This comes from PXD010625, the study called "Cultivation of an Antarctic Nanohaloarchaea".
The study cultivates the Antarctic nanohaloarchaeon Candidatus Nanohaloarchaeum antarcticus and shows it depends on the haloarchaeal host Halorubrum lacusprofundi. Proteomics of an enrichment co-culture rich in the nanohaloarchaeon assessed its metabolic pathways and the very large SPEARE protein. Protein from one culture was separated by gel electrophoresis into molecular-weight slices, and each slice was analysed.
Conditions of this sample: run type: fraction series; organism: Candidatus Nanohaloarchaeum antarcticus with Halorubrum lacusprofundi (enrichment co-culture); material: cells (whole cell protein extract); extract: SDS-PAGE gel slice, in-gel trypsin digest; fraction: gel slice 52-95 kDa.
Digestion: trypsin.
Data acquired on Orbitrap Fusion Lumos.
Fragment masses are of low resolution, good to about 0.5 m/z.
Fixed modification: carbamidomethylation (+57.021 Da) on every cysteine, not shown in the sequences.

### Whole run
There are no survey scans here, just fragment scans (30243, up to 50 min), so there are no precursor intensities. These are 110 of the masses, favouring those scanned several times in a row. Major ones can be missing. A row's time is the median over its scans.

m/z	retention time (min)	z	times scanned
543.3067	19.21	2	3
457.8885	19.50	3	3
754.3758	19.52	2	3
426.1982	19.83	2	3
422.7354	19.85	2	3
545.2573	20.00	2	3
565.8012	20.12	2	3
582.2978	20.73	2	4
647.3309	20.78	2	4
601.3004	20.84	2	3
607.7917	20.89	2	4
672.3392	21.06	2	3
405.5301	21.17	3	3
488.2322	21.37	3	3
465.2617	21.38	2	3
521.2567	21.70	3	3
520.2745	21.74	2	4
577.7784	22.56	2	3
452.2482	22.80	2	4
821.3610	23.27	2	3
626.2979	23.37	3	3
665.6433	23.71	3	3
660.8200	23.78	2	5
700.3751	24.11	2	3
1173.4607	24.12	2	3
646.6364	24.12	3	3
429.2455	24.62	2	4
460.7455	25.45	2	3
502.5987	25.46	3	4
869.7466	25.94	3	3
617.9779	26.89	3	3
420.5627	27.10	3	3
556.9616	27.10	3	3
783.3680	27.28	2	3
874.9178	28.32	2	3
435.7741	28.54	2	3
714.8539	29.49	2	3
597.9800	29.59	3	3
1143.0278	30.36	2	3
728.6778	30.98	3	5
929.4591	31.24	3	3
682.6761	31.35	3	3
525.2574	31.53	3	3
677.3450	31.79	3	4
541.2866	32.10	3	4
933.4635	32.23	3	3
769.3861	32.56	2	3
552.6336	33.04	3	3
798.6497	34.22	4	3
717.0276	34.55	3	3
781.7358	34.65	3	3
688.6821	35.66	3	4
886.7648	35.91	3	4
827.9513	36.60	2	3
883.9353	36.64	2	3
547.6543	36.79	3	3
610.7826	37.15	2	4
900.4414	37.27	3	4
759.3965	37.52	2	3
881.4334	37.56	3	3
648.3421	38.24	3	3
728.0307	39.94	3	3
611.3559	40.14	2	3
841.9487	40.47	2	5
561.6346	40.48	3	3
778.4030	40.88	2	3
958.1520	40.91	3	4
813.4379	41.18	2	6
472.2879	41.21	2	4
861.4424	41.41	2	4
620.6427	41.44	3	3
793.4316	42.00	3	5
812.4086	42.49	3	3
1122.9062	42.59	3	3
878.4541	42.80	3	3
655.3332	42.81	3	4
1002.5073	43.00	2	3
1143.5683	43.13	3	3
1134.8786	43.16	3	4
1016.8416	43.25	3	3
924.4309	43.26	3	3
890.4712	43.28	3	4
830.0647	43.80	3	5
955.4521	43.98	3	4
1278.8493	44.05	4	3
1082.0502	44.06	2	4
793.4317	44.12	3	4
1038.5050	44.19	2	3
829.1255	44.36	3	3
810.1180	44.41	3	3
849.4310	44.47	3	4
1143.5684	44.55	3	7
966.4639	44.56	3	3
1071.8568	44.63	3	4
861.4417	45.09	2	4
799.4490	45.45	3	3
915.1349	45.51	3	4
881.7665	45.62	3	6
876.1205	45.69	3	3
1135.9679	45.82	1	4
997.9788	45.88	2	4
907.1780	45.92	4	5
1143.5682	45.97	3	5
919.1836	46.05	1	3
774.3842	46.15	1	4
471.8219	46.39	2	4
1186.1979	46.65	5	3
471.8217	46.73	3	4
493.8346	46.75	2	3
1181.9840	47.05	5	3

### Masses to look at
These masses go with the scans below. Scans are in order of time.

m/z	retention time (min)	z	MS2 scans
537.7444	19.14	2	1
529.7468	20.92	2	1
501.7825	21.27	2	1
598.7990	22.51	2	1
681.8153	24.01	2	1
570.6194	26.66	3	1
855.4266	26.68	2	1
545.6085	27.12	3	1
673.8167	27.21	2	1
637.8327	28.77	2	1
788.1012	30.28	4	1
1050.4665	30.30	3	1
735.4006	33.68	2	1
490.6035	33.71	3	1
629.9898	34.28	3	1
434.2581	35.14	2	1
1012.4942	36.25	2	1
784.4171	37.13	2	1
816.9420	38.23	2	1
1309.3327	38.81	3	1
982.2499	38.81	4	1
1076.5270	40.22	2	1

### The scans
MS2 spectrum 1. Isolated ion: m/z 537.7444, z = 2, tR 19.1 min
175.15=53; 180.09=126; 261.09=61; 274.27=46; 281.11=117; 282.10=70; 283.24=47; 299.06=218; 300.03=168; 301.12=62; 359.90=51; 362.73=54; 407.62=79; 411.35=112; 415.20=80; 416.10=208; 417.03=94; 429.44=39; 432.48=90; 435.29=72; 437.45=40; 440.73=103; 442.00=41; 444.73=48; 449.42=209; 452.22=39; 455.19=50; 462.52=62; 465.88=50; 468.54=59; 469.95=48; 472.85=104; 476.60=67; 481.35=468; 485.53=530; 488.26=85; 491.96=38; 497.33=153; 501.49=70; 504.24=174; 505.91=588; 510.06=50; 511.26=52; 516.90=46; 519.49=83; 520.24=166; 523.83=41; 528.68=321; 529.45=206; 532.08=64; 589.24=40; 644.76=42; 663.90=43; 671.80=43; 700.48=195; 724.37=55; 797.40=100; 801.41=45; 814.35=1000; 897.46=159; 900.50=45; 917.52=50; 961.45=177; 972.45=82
First choice: IM[Oxidation]NCEHVR (confident)
Annotated peaks: 814.35 y6 | 481.35 y7^2 | 528.68 prec-H2O^2 | 700.48 y5 | 961.45 y7 | 411.35 y3 | 797.40 y6-NH3 | 261.09 b2 | 175.15 y1 | 274.27 y2 | 801.41 b6 | 900.50 b7

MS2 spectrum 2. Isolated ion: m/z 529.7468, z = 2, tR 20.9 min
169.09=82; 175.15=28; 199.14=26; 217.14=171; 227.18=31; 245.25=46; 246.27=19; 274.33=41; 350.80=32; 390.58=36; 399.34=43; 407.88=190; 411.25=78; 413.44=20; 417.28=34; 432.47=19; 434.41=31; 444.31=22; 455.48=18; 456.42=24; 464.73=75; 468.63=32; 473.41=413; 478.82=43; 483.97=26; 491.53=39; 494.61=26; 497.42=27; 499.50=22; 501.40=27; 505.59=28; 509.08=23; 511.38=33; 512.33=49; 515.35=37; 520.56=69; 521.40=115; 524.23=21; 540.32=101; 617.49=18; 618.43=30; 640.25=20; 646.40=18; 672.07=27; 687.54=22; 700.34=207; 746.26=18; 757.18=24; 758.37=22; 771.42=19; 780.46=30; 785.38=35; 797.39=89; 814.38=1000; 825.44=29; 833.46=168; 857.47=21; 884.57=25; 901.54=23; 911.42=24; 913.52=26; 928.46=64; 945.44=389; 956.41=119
Compared with scan 1, this peptide measures about 16.00 Da lighter. Recurring here: scan 1's y1, y2, y3, y5 and y6. Moved by the same mass, divided by the ion's charge: scan 1's b2 to 245.25, b6 to 785.38, y7 to 945.44, y7^2 to 473.41.
First choice: IMNCEHVR (confident)
Annotated peaks: 814.38 y6 | 473.41 y7^2 | 945.44 y7 | 700.34 y5 | 407.88 y6^2 | 217.14 a2 | 540.32 y4 | 797.39 y6-NH3 | 411.25 y3 | 928.46 y7-NH3 | 245.25 b2 | 274.33 y2 | 785.38 b6 | 227.18 b2-H2O | 175.15 y1

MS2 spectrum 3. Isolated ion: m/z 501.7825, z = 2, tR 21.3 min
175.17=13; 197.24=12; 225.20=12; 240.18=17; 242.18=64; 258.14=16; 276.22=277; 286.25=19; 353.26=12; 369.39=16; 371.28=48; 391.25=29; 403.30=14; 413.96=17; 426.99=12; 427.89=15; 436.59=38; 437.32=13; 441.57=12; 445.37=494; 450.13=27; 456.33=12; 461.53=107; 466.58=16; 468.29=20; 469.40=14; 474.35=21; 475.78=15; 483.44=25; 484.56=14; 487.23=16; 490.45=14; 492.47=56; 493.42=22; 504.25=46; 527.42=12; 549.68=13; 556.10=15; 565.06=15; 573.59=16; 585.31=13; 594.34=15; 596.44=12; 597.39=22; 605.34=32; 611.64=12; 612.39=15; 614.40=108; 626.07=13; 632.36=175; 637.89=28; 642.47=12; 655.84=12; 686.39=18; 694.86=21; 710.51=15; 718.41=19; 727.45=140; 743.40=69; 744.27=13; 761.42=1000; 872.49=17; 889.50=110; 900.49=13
First choice: no reliable match

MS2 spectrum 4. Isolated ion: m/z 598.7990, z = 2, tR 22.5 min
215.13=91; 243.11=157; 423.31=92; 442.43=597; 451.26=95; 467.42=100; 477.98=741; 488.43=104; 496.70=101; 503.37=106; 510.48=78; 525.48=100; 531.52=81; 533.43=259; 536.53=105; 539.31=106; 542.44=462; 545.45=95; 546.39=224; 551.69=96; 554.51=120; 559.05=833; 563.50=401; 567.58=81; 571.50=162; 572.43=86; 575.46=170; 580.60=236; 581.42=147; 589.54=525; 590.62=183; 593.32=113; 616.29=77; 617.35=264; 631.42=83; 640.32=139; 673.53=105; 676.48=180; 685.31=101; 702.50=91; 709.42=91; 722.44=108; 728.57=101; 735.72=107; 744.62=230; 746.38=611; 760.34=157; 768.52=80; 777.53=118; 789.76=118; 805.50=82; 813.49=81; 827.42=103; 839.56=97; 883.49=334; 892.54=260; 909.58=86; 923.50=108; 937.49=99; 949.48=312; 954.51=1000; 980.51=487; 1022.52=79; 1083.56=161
First choice: IEAHEEELAR (confident)
Annotated peaks: 954.51 y8 | 477.98 y8^2 | 746.38 y6 | 442.43 y7^2 | 589.54 prec-H2O^2 | 542.44 y9^2 | 883.49 y7 | 617.35 y5 | 1083.56 y9 | 243.11 b2 | 923.50 a8 | 488.43 y4 | 937.49 y8-NH3 | 451.26 b4 | 423.31 a4 | 709.42 b6 | 215.13 a2 | 1022.52 b9

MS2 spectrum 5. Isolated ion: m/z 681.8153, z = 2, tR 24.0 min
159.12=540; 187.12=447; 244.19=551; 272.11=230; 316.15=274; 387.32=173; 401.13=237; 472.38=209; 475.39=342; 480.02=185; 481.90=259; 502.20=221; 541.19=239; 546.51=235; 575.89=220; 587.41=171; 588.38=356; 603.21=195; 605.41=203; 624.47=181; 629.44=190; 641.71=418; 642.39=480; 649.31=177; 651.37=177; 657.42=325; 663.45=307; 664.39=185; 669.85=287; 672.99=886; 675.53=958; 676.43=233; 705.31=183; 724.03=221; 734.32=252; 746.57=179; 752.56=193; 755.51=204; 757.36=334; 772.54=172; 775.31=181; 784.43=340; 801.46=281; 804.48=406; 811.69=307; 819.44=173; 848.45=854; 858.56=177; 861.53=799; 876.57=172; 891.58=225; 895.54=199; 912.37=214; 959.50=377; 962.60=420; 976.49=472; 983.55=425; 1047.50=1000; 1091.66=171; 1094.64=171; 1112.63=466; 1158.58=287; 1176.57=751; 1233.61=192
First choice: SVEAQNM[Oxidation]DDLPK (confident)
Annotated peaks: 1047.50 y9 | 672.99 prec-H2O^2 | 848.45 y7 | 1176.57 y10 | 244.19 y2 | 159.12 a2 | 976.49 y8 | 187.12 b2 | 1158.58 y10-H2O | 316.15 b3 | 734.32 y6 | 472.38 y4 | 629.44 b6 or y11-H2O^2 | 387.32 b4 | 587.41 y5

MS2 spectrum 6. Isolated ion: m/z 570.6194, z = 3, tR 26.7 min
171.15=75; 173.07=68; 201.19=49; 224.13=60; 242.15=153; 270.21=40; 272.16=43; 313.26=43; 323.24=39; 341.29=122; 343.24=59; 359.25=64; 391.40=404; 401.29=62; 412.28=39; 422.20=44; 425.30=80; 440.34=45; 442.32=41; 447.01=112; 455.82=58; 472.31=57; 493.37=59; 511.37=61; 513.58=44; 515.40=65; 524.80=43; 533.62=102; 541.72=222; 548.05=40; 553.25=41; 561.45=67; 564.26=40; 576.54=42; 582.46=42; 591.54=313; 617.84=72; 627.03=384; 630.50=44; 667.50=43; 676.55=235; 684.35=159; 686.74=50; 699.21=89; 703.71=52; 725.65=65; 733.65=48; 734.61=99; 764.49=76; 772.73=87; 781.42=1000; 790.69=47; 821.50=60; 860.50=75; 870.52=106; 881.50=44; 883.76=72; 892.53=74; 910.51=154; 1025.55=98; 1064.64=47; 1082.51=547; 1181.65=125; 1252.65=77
First choice: GTTVVAVGDEPGSDLHR (confident)
Annotated peaks: 781.42 y7 | 1082.51 y10 | 391.40 y7^2 | 627.03 y12^2 | 591.54 y11^2 | 676.55 y13^2 | 541.72 y10^2 | 684.35 y6 | 910.51 y8 | 242.15 b3-H2O | 1181.65 y11 | 341.29 b4-H2O | 447.01 y8-H2O^2 | 1025.55 y9 | 425.30 y3 | 1252.65 y12 | 764.49 y7-NH3 | 359.25 b4 | 511.37 b6-H2O | 455.82 y8^2 | 440.34 b5-H2O

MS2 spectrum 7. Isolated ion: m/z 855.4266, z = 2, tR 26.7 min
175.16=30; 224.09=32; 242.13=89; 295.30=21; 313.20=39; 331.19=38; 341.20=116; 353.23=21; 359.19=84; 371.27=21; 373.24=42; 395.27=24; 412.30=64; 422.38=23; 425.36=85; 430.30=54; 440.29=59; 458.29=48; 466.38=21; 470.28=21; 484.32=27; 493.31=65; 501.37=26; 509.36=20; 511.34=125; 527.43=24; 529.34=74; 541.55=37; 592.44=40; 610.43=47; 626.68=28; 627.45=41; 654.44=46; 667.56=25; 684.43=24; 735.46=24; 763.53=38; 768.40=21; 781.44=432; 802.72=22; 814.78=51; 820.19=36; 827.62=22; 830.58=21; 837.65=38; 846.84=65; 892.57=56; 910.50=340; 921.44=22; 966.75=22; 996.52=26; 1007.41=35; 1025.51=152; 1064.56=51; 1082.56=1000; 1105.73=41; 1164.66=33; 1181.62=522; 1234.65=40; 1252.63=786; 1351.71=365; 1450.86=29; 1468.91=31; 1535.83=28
Same neutral mass as scan 6, in a different charge state and at about the same time. Shared peaks include scan 6's y3, y6, y7, y8, y9, y10, y11 and y12.
First choice: GTTVVAVGDEPGSDLHR (confident)
Annotated peaks: 1082.56 y10 | 1252.63 y12 | 1181.62 y11 | 781.44 y7 | 1351.71 y13 | 910.50 y8 | 1025.51 y9 | 511.34 b6-H2O | 341.20 b4-H2O | 242.13 b3-H2O | 425.36 y3 | 359.19 b4 | 529.34 b6 | 440.29 b5-H2O | 892.57 y8-H2O | 430.30 a5 | 1064.56 y10-H2O | 458.29 b5 | 627.45 y5 | 1234.65 y12-H2O | 763.53 y7-H2O | 331.19 a4 | 1007.41 y9-H2O | 1164.66 y11-NH3 | 175.16 y1 | 1450.86 y14 | 1535.83 b16 | 501.37 a6 | 684.43 y6

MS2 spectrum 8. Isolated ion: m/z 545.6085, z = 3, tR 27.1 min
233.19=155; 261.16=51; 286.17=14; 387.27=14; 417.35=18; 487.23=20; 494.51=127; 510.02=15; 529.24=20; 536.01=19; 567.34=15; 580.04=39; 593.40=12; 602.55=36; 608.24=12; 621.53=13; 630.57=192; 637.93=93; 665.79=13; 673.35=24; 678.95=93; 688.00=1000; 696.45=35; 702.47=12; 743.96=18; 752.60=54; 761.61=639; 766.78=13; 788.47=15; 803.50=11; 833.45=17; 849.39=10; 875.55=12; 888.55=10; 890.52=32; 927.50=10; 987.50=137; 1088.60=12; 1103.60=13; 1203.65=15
First choice: IFDTTLRDGEQSPR (confident)
Annotated peaks: 688.00 y12^2 | 761.61 y13^2 | 630.57 y11^2 | 233.19 a2 | 678.95 y12-H2O^2 | 752.60 y13-H2O^2 | 261.16 b2 | 580.04 y10^2

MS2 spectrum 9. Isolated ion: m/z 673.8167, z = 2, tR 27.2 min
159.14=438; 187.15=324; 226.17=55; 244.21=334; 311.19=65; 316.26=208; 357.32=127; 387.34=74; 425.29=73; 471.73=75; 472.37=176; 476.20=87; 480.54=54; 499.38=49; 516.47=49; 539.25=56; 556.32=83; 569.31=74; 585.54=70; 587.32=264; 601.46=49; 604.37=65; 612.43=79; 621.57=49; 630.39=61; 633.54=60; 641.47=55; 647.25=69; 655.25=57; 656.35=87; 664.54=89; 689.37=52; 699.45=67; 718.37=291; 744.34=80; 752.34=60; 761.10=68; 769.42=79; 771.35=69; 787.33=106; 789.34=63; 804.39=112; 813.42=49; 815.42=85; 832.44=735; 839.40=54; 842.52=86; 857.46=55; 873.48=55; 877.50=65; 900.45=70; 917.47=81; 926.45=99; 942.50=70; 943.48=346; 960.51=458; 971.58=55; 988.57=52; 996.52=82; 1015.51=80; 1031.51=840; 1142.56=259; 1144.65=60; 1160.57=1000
Compared with scan 5, this peptide measures about 16.00 Da lighter. The peaks in common include that scan's b2, b3, b4, y2, y4 and y5. Shifted by that mass: that scan's y6 to 718.37, y7 to 832.44, y8 to 960.51, y9 to 1031.51, y10 to 1160.57.
First choice: SVEAQNMDDLPK (confident)
Annotated peaks: 1160.57 y10 | 1031.51 y9 | 832.44 y7 | 960.51 y8 | 159.14 a2 | 943.48 y8-NH3 | 244.21 y2 | 187.15 b2 | 718.37 y6 | 587.32 y5 | 1142.56 y10-H2O | 316.26 b3 | 472.37 y4 | 357.32 y3 | 815.42 y7-NH3 | 612.43 b6-NH3 | 569.31 y5-H2O | 387.34 b4 | 942.50 y8-H2O | 630.39 y11^2 | 226.17 y2-H2O | 857.46 b8-H2O | 516.47 y9^2

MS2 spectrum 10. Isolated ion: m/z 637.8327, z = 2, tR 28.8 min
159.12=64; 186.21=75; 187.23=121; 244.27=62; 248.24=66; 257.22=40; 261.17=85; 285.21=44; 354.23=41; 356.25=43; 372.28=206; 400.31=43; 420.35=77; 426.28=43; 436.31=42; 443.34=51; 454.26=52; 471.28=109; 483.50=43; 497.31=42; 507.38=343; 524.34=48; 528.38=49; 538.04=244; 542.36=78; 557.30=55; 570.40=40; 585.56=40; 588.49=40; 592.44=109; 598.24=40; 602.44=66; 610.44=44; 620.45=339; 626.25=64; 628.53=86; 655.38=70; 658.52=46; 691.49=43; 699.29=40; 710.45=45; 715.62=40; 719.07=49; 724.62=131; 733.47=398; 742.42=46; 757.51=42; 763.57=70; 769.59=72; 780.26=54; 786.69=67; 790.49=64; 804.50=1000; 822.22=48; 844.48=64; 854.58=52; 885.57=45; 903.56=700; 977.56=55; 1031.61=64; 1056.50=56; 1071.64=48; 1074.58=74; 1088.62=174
First choice: DAGQVALISGDTK (confident)
Annotated peaks: 804.50 y8 | 903.56 y9 | 733.47 y7 | 507.38 y5 | 620.45 y6 | 372.28 b4 | 1088.62 y11 | 187.23 b2 | 471.28 b5 | 542.36 b6 | 420.35 y4 | 655.38 b7 | 602.44 y6-H2O | 248.24 y2 | 1031.61 y10 | 159.12 a2 | 244.27 b3 | 454.26 b5-NH3 | 1071.64 y11-NH3 | 524.34 b6-H2O | 885.57 y9-H2O | 354.23 b4-H2O

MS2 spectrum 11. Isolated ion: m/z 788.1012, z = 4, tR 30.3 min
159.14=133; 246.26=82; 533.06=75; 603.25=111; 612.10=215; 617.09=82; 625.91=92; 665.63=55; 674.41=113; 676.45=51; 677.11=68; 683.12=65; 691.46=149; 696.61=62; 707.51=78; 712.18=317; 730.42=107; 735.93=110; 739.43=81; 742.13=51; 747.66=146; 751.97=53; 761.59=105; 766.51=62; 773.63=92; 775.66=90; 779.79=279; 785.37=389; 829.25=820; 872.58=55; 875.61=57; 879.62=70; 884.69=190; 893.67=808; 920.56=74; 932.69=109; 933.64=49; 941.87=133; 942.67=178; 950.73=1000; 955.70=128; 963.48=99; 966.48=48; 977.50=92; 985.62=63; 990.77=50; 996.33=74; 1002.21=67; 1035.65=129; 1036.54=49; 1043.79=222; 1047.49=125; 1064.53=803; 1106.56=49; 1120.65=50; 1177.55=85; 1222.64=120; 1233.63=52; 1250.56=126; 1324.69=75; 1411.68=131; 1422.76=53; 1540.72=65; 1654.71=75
First choice: YGNRAESDGNWNESFAETREEGFGAEVK (confident)
Annotated peaks: 950.73 y17^2 | 829.25 y15^2 | 893.67 y16^2 | 1064.53 b10 | 785.37 y14^2 | 712.18 y13^2 | 1043.79 y18^2 | 612.10 y11^2 | 884.69 y16-H2O^2 | 691.46 b6 | 747.66 b13^2 | 159.14 imm W | 941.87 y17-H2O^2 or y17-NH3^2 | 955.70 b17-H2O^2 | 1250.56 b11 or b22^2 | 1047.49 b10-NH3 | 1222.64 y11 | 674.41 b6-NH3 | 625.91 b11^2 | 977.50 y26^3 | 1177.55 y21-H2O^2 | 246.26 y2 | 707.51 y7 | 533.06 b10^2 | 683.12 b12^2 | 875.61 b8-H2O | 1422.76 y13 | 1233.63 b11-NH3 | 676.45 y12^2

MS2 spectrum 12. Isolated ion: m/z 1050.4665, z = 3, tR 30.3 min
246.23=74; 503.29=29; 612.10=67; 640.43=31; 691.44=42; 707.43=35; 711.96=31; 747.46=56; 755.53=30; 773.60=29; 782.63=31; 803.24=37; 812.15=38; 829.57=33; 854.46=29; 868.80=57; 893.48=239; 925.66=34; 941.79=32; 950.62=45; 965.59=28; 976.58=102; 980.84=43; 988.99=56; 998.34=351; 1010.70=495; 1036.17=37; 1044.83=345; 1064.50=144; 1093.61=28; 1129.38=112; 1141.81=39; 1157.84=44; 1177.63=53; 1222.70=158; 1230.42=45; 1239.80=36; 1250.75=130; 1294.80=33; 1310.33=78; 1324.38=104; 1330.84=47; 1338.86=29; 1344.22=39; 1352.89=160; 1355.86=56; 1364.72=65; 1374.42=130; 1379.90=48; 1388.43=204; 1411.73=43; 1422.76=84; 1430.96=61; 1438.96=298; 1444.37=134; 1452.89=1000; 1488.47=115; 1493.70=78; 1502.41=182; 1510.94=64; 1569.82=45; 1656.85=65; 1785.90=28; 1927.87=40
Same neutral mass as scan 11, in a different charge state and at about the same time. Recurring here: that scan's b6, b10, y2, y7, y11, y11^2, y13 and y13^2.
First choice: YGNRAESDGNWNESFAETREEGFGAEVK (confident)
Annotated peaks: 1452.89 b26^2 | 1044.83 prec-H2O^3 | 893.48 b8 | 1388.43 b25^2 | 1502.41 b27^2 | 1352.89 b24^2 | 1222.70 y11 | 1064.50 b10 | 1250.75 b22^2 or b11 | 1129.38 y20^2 | 1324.38 b23^2 | 1422.76 y13 | 246.23 y2 | 612.10 y11^2 | 1364.72 b12 | 1656.85 y15 | 1177.63 y21-H2O^2 | 1569.82 y14 | 1230.42 y22^2 | 1157.84 b20^2 | 691.44 b6 | 1927.87 b17 | 707.43 y7 | 1294.80 y23^2 | 711.96 y13^2 | 503.29 y5 | 965.59 y9 | 1785.90 y16

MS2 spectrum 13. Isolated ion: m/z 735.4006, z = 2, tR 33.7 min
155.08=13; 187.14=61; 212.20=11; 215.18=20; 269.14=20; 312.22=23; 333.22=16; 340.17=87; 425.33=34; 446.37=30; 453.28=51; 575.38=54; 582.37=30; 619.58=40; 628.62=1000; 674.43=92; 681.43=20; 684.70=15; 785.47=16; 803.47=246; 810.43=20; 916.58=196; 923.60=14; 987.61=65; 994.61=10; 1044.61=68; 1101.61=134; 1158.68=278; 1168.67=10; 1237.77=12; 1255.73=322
First choice: TLPGGGAIEVELASR (confident)
Annotated peaks: 628.62 y13^2 | 1255.73 y13 | 1158.68 y12 | 803.47 y7 | 916.58 y8 | 1101.61 y11 | 674.43 y6 | 1044.61 y10 | 987.61 y9 | 187.14 a2 | 575.38 y5 | 619.58 y13-H2O^2 | 446.37 y4 | 312.22 b3 | 215.18 b2 | 785.47 y7-H2O | 333.22 y3 | 1237.77 y13-H2O

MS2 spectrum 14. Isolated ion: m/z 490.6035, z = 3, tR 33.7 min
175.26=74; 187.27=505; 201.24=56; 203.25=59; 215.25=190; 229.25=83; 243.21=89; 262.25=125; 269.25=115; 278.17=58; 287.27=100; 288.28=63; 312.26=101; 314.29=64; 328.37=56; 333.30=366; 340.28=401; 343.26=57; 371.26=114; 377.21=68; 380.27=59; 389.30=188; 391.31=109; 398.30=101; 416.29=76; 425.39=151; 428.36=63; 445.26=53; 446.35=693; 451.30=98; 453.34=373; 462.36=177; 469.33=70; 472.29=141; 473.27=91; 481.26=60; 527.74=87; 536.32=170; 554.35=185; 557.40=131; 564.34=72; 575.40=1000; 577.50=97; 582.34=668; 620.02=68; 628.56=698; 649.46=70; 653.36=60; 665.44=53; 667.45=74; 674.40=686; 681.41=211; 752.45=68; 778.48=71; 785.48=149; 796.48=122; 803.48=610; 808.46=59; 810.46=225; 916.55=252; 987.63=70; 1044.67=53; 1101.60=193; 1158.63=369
The same neutral mass as scan 13, at another charge and at about the same time. The peaks in common include scan 13's y6, y7, y8, y9, y10, y11, y12 and y13^2.
First choice: TLPGGGAIEVELASR (confident)
Annotated peaks: 575.40 y5 | 628.56 y13^2 | 446.35 y4 | 674.40 y6 | 803.48 y7 | 187.27 a2 | 1158.63 y12 | 333.30 y3 | 916.55 y8 | 1101.60 y11 | 215.25 b2 | 554.35 b7 | 536.32 b7-H2O | 785.48 y7-H2O | 557.40 y5-H2O | 262.25 y2 | 796.48 b9 | 312.26 b3 | 398.30 a5 | 667.45 b8 | 175.26 y1 | 778.48 b9-H2O | 987.63 y9 | 649.46 b8-H2O | 428.36 y4-H2O | 1044.67 y10

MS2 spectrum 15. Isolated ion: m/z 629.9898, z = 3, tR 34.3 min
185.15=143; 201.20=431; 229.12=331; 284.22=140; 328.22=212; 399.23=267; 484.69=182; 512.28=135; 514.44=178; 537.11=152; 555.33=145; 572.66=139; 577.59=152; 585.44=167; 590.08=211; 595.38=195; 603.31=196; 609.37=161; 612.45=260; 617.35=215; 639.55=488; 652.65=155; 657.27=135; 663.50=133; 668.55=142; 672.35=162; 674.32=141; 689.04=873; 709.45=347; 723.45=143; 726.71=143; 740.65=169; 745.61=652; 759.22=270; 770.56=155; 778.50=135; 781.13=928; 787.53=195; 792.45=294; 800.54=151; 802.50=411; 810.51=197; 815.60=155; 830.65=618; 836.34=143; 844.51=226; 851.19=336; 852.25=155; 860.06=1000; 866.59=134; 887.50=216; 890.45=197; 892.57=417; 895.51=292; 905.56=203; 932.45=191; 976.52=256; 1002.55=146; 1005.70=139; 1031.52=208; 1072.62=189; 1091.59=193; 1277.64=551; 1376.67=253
First choice: no reliable match

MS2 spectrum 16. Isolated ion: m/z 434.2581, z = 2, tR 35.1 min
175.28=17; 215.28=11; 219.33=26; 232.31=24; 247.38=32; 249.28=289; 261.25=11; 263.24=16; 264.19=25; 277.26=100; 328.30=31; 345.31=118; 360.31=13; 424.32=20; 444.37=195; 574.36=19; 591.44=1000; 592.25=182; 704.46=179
First choice: YLFVIGR (confident)
Annotated peaks: 591.44 y5 | 249.28 a2 | 444.37 y4 | 592.25 y5 M+1 | 704.46 y6 | 345.31 y3 | 277.26 b2 | 328.30 y3-NH3 | 232.31 y2 | 424.32 b3 | 175.28 y1

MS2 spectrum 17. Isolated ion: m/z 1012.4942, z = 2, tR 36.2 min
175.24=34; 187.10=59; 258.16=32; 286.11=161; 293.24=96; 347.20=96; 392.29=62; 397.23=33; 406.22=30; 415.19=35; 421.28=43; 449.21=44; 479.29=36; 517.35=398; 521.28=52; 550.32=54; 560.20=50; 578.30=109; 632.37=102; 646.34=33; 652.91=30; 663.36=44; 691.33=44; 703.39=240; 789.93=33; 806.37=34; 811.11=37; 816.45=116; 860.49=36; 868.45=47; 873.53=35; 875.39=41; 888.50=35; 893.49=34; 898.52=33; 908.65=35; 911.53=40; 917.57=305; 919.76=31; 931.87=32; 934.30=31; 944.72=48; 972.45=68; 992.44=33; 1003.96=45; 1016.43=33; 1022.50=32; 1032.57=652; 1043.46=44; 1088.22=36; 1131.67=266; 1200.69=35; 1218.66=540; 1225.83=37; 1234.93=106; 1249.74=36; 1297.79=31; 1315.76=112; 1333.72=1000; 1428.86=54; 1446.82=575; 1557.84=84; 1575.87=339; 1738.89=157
First choice: GEVYEIDSVDTIADGIATR (confident)
Annotated peaks: 1333.72 y13 | 1032.57 y10 | 1446.82 y14 | 1218.66 y12 | 517.35 y5 | 1575.87 y15 | 917.57 y9 | 1131.67 y11 | 703.39 y7 | 286.11 b3 | 1738.89 y16 | 816.45 y8 | 1315.76 y13-H2O | 578.30 b5 | 632.37 y6 | 347.20 y3 | 1557.84 y15-H2O | 187.10 b2 | 1428.86 y14-H2O | 550.32 a5 | 560.20 b5-H2O | 691.33 b6 | 449.21 b4 | 663.36 a6 | 421.28 a4 | 875.39 b8-H2O | 1200.69 y12-H2O | 893.49 b8 | 175.24 y1 | 806.37 b7 | 992.44 b9

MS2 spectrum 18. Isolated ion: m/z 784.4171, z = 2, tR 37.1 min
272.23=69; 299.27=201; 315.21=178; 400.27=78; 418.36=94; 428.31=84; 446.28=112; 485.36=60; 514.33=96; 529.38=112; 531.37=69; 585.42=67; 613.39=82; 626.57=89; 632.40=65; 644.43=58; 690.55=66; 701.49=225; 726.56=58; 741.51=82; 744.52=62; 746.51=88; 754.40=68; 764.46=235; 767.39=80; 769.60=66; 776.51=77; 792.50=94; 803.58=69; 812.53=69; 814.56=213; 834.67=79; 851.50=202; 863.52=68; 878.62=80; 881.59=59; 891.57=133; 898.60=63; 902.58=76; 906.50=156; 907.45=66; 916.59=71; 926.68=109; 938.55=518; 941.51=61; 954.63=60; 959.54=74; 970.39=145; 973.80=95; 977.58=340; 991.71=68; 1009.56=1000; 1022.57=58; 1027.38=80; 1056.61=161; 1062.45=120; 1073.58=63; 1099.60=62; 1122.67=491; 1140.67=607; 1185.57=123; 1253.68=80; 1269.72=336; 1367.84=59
First choice: LGQFIASSPTFFPR (confident)
Annotated peaks: 1009.56 y9 | 938.55 y8 | 1122.67 y10 | 1269.72 y11 | 764.46 y6 | 851.50 y7 | 299.27 b3 | 446.28 b4 | 418.36 a4 | 626.57 y11-H2O^2 | 746.51 y6-H2O | 428.31 b4-H2O | 613.39 b6-NH3 | 776.51 a8 | 272.23 y2 | 531.37 a5

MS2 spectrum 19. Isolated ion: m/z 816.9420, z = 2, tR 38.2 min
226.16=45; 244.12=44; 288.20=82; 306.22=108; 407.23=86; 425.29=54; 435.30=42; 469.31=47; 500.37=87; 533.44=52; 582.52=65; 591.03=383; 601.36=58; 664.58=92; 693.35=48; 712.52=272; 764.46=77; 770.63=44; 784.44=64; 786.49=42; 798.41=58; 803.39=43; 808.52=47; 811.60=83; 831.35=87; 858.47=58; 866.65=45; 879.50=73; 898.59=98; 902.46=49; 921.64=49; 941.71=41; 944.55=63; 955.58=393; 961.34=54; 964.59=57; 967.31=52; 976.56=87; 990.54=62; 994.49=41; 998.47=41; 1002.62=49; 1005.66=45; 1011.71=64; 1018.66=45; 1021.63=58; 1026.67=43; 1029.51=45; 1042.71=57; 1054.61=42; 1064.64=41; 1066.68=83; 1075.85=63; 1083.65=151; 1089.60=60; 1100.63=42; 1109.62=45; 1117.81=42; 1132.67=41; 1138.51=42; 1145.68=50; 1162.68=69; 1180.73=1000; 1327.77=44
First choice: FGTFPQGSVPDVLLR (confident)
Annotated peaks: 1180.73 y11 | 955.58 y9 | 591.03 y11^2 | 712.52 y6 | 1083.65 y10 | 306.22 b3 | 898.59 y8 | 664.58 y12^2 | 500.37 y4 | 1066.68 y10-NH3 | 811.60 y7 | 288.20 b3-H2O or y2 | 1162.68 y11-H2O | 990.54 a10 | 425.29 a4 | 921.64 b9 | 1018.66 b10 | 435.30 b4-H2O

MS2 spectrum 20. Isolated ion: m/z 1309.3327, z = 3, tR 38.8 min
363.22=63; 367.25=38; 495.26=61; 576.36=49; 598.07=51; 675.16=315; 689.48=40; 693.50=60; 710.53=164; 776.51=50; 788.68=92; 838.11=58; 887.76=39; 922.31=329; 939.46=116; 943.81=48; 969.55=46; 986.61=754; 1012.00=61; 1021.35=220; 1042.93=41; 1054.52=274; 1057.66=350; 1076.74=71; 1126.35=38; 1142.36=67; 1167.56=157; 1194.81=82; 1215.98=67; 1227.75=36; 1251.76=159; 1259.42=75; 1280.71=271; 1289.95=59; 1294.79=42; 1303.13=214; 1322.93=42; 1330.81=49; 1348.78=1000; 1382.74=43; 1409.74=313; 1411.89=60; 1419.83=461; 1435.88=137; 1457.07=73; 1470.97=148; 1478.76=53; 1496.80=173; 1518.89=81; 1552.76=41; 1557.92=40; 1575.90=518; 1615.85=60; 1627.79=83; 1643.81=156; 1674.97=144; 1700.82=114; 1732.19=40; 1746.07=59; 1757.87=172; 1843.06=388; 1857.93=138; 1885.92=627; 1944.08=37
First choice: SVFGGGRYDDLIESFGGQPTPAVGVAPGHAPLSLLCQR (confident)
Annotated peaks: 1348.78 y12 | 986.61 y8 | 1885.92 b18 | 1575.90 y15 | 1419.83 y13 | 1843.06 y18 | 1057.66 y9 | 922.31 y18^2 | 675.16 y12^2 | 1409.74 b13 | 1054.52 b10 | 1280.71 b12 | 1021.35 y20^2 | 1496.80 b14 | 1757.87 b17 | 710.53 y13^2 | 1251.76 y11 | 1167.56 b11 | 1643.81 b15 | 1470.97 b30^2 | 1674.97 y16 | 1857.93 a18 | 939.46 b9 | 1700.82 b16 | 788.68 y15^2 | 1194.81 y10 | 1518.89 y14 | 1259.42 y25^2 | 1215.98 y24^2 | 1142.36 y23^2 | 363.22 a4 | 1615.85 a15 | 1289.95 b26^2 | 1746.07 y17 | 838.11 y16^2 | 1478.76 b14-H2O | 598.07 y10^2 | 776.51 y6 | 1330.81 y12-H2O | 576.36 y4 | 969.55 y8-NH3 | 1557.92 y15-H2O | 689.48 y5 | 1944.08 y19

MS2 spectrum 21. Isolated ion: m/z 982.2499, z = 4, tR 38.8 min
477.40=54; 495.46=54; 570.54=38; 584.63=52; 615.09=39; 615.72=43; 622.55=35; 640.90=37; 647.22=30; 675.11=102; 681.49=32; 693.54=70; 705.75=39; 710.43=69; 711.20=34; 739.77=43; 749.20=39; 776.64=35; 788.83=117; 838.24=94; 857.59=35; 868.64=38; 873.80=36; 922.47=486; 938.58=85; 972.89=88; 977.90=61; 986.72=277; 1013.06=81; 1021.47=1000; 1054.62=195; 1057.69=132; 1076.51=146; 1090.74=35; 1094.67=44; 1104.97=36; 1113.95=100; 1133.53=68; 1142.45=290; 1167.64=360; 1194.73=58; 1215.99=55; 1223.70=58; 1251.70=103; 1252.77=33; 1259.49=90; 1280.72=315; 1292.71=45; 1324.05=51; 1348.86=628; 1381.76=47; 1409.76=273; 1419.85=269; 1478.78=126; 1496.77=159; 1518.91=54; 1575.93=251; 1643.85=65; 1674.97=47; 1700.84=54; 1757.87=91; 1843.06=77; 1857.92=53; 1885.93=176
Same neutral mass as scan 20, in a different charge state and at about the same time. The peaks in common include that scan's y15^2, y16, y16^2, y18, y20^2, y23^2, y24^2 and y25^2.
First choice: SVFGGGRYDDLIESFGGQPTPAVGVAPGHAPLSLLCQR (confident)
Annotated peaks: 1021.47 y20^2 | 1348.86 y12 | 922.47 b9-NH3 or y18^2 | 1167.64 b11 | 1280.72 b12 | 1142.45 y23^2 | 986.72 y8 | 1409.76 b13 | 1419.85 y13 | 1575.93 y15 | 1054.62 b10 | 1885.93 b18 | 1496.77 b14 | 1076.51 y21-H2O^2 or y21-NH3^2 | 1057.69 y9 | 1478.78 b14-H2O | 788.83 y15^2 | 1251.70 y11 | 675.11 y12^2 | 1113.95 y22^2 | 838.24 y16^2 | 1757.87 b17 | 1259.49 y25^2 | 972.89 y19^2 | 1843.06 y18 | 710.43 y13^2 | 1643.85 b15 | 977.90 prec-H2O^4 | 1194.73 y10 | 1215.99 y24^2 | 1518.91 y14 | 477.40 a6 | 1700.84 b16 | 1857.92 a18 | 1324.05 y26^2 | 1674.97 y16 | 1381.76 a13 | 640.90 b12^2 | 873.80 y17^2 | 776.64 y6 | 1252.77 y11 M+1

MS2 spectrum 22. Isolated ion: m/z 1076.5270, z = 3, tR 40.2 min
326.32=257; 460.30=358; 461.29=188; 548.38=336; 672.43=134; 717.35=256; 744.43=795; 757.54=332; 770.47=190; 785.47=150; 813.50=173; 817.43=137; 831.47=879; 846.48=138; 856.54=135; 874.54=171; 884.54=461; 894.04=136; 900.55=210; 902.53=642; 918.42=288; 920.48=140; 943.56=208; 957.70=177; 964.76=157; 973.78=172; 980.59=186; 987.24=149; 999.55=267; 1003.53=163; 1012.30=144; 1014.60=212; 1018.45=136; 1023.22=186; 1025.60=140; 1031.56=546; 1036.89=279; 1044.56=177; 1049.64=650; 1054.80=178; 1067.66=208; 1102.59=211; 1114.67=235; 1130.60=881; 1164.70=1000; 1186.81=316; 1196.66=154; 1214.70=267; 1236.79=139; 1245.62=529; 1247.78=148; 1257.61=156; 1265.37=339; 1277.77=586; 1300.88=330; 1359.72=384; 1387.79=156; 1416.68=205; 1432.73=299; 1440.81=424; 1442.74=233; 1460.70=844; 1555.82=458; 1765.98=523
First choice: MDPTRDTTLVDNTPIDYLDFASPVSGLGSK as its M+2 isotope (confident)
Annotated peaks: 1164.70 y12 | 1130.60 b10 | 831.47 y9 | 1460.70 b13 | 744.43 y8 | 1049.64 y11 | 902.53 y10 | 1277.77 y13 | 1031.56 b9 or b18^2 | 1245.62 b11 | 1765.98 y17 | 884.54 b16-H2O^2 or y10-H2O | 1555.82 y15 | 1440.81 y14 | 1359.72 b12 | 548.38 y6 | 1432.73 a13 or y27-H2O^2 | 918.42 b8 | 1442.74 b13-H2O | 1014.60 b9-NH3 | 1102.59 a10 | 900.55 b8-H2O | 461.29 y5 | 813.50 y9-H2O | 874.54 y17-H2O^2 | 1003.53 a9 | 817.43 b7

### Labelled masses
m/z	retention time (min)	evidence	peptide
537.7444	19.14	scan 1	IM[Oxidation]NCEHVR
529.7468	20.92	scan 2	IMNCEHVR
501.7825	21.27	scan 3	no label
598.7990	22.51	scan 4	IEAHEEELAR
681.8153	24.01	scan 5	SVEAQNM[Oxidation]DDLPK
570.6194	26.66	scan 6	GTTVVAVGDEPGSDLHR
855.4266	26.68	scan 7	GTTVVAVGDEPGSDLHR
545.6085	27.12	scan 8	IFDTTLRDGEQSPR
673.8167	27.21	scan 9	SVEAQNMDDLPK
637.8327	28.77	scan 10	DAGQVALISGDTK
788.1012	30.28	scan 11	YGNRAESDGNWNESFAETREEGFGAEVK
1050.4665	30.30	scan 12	YGNRAESDGNWNESFAETREEGFGAEVK
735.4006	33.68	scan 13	TLPGGGAIEVELASR
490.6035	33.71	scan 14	TLPGGGAIEVELASR
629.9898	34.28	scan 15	no label
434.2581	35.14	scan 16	YLFVIGR
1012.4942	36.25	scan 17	GEVYEIDSVDTIADGIATR
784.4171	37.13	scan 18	LGQFIASSPTFFPR
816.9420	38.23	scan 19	FGTFPQGSVPDVLLR
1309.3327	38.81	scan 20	SVFGGGRYDDLIESFGGQPTPAVGVAPGHAPLSLLCQR
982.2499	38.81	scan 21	SVFGGGRYDDLIESFGGQPTPAVGVAPGHAPLSLLCQR
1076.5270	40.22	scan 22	MDPTRDTTLVDNTPIDYLDFASPVSGLGSK as its M+2 isotope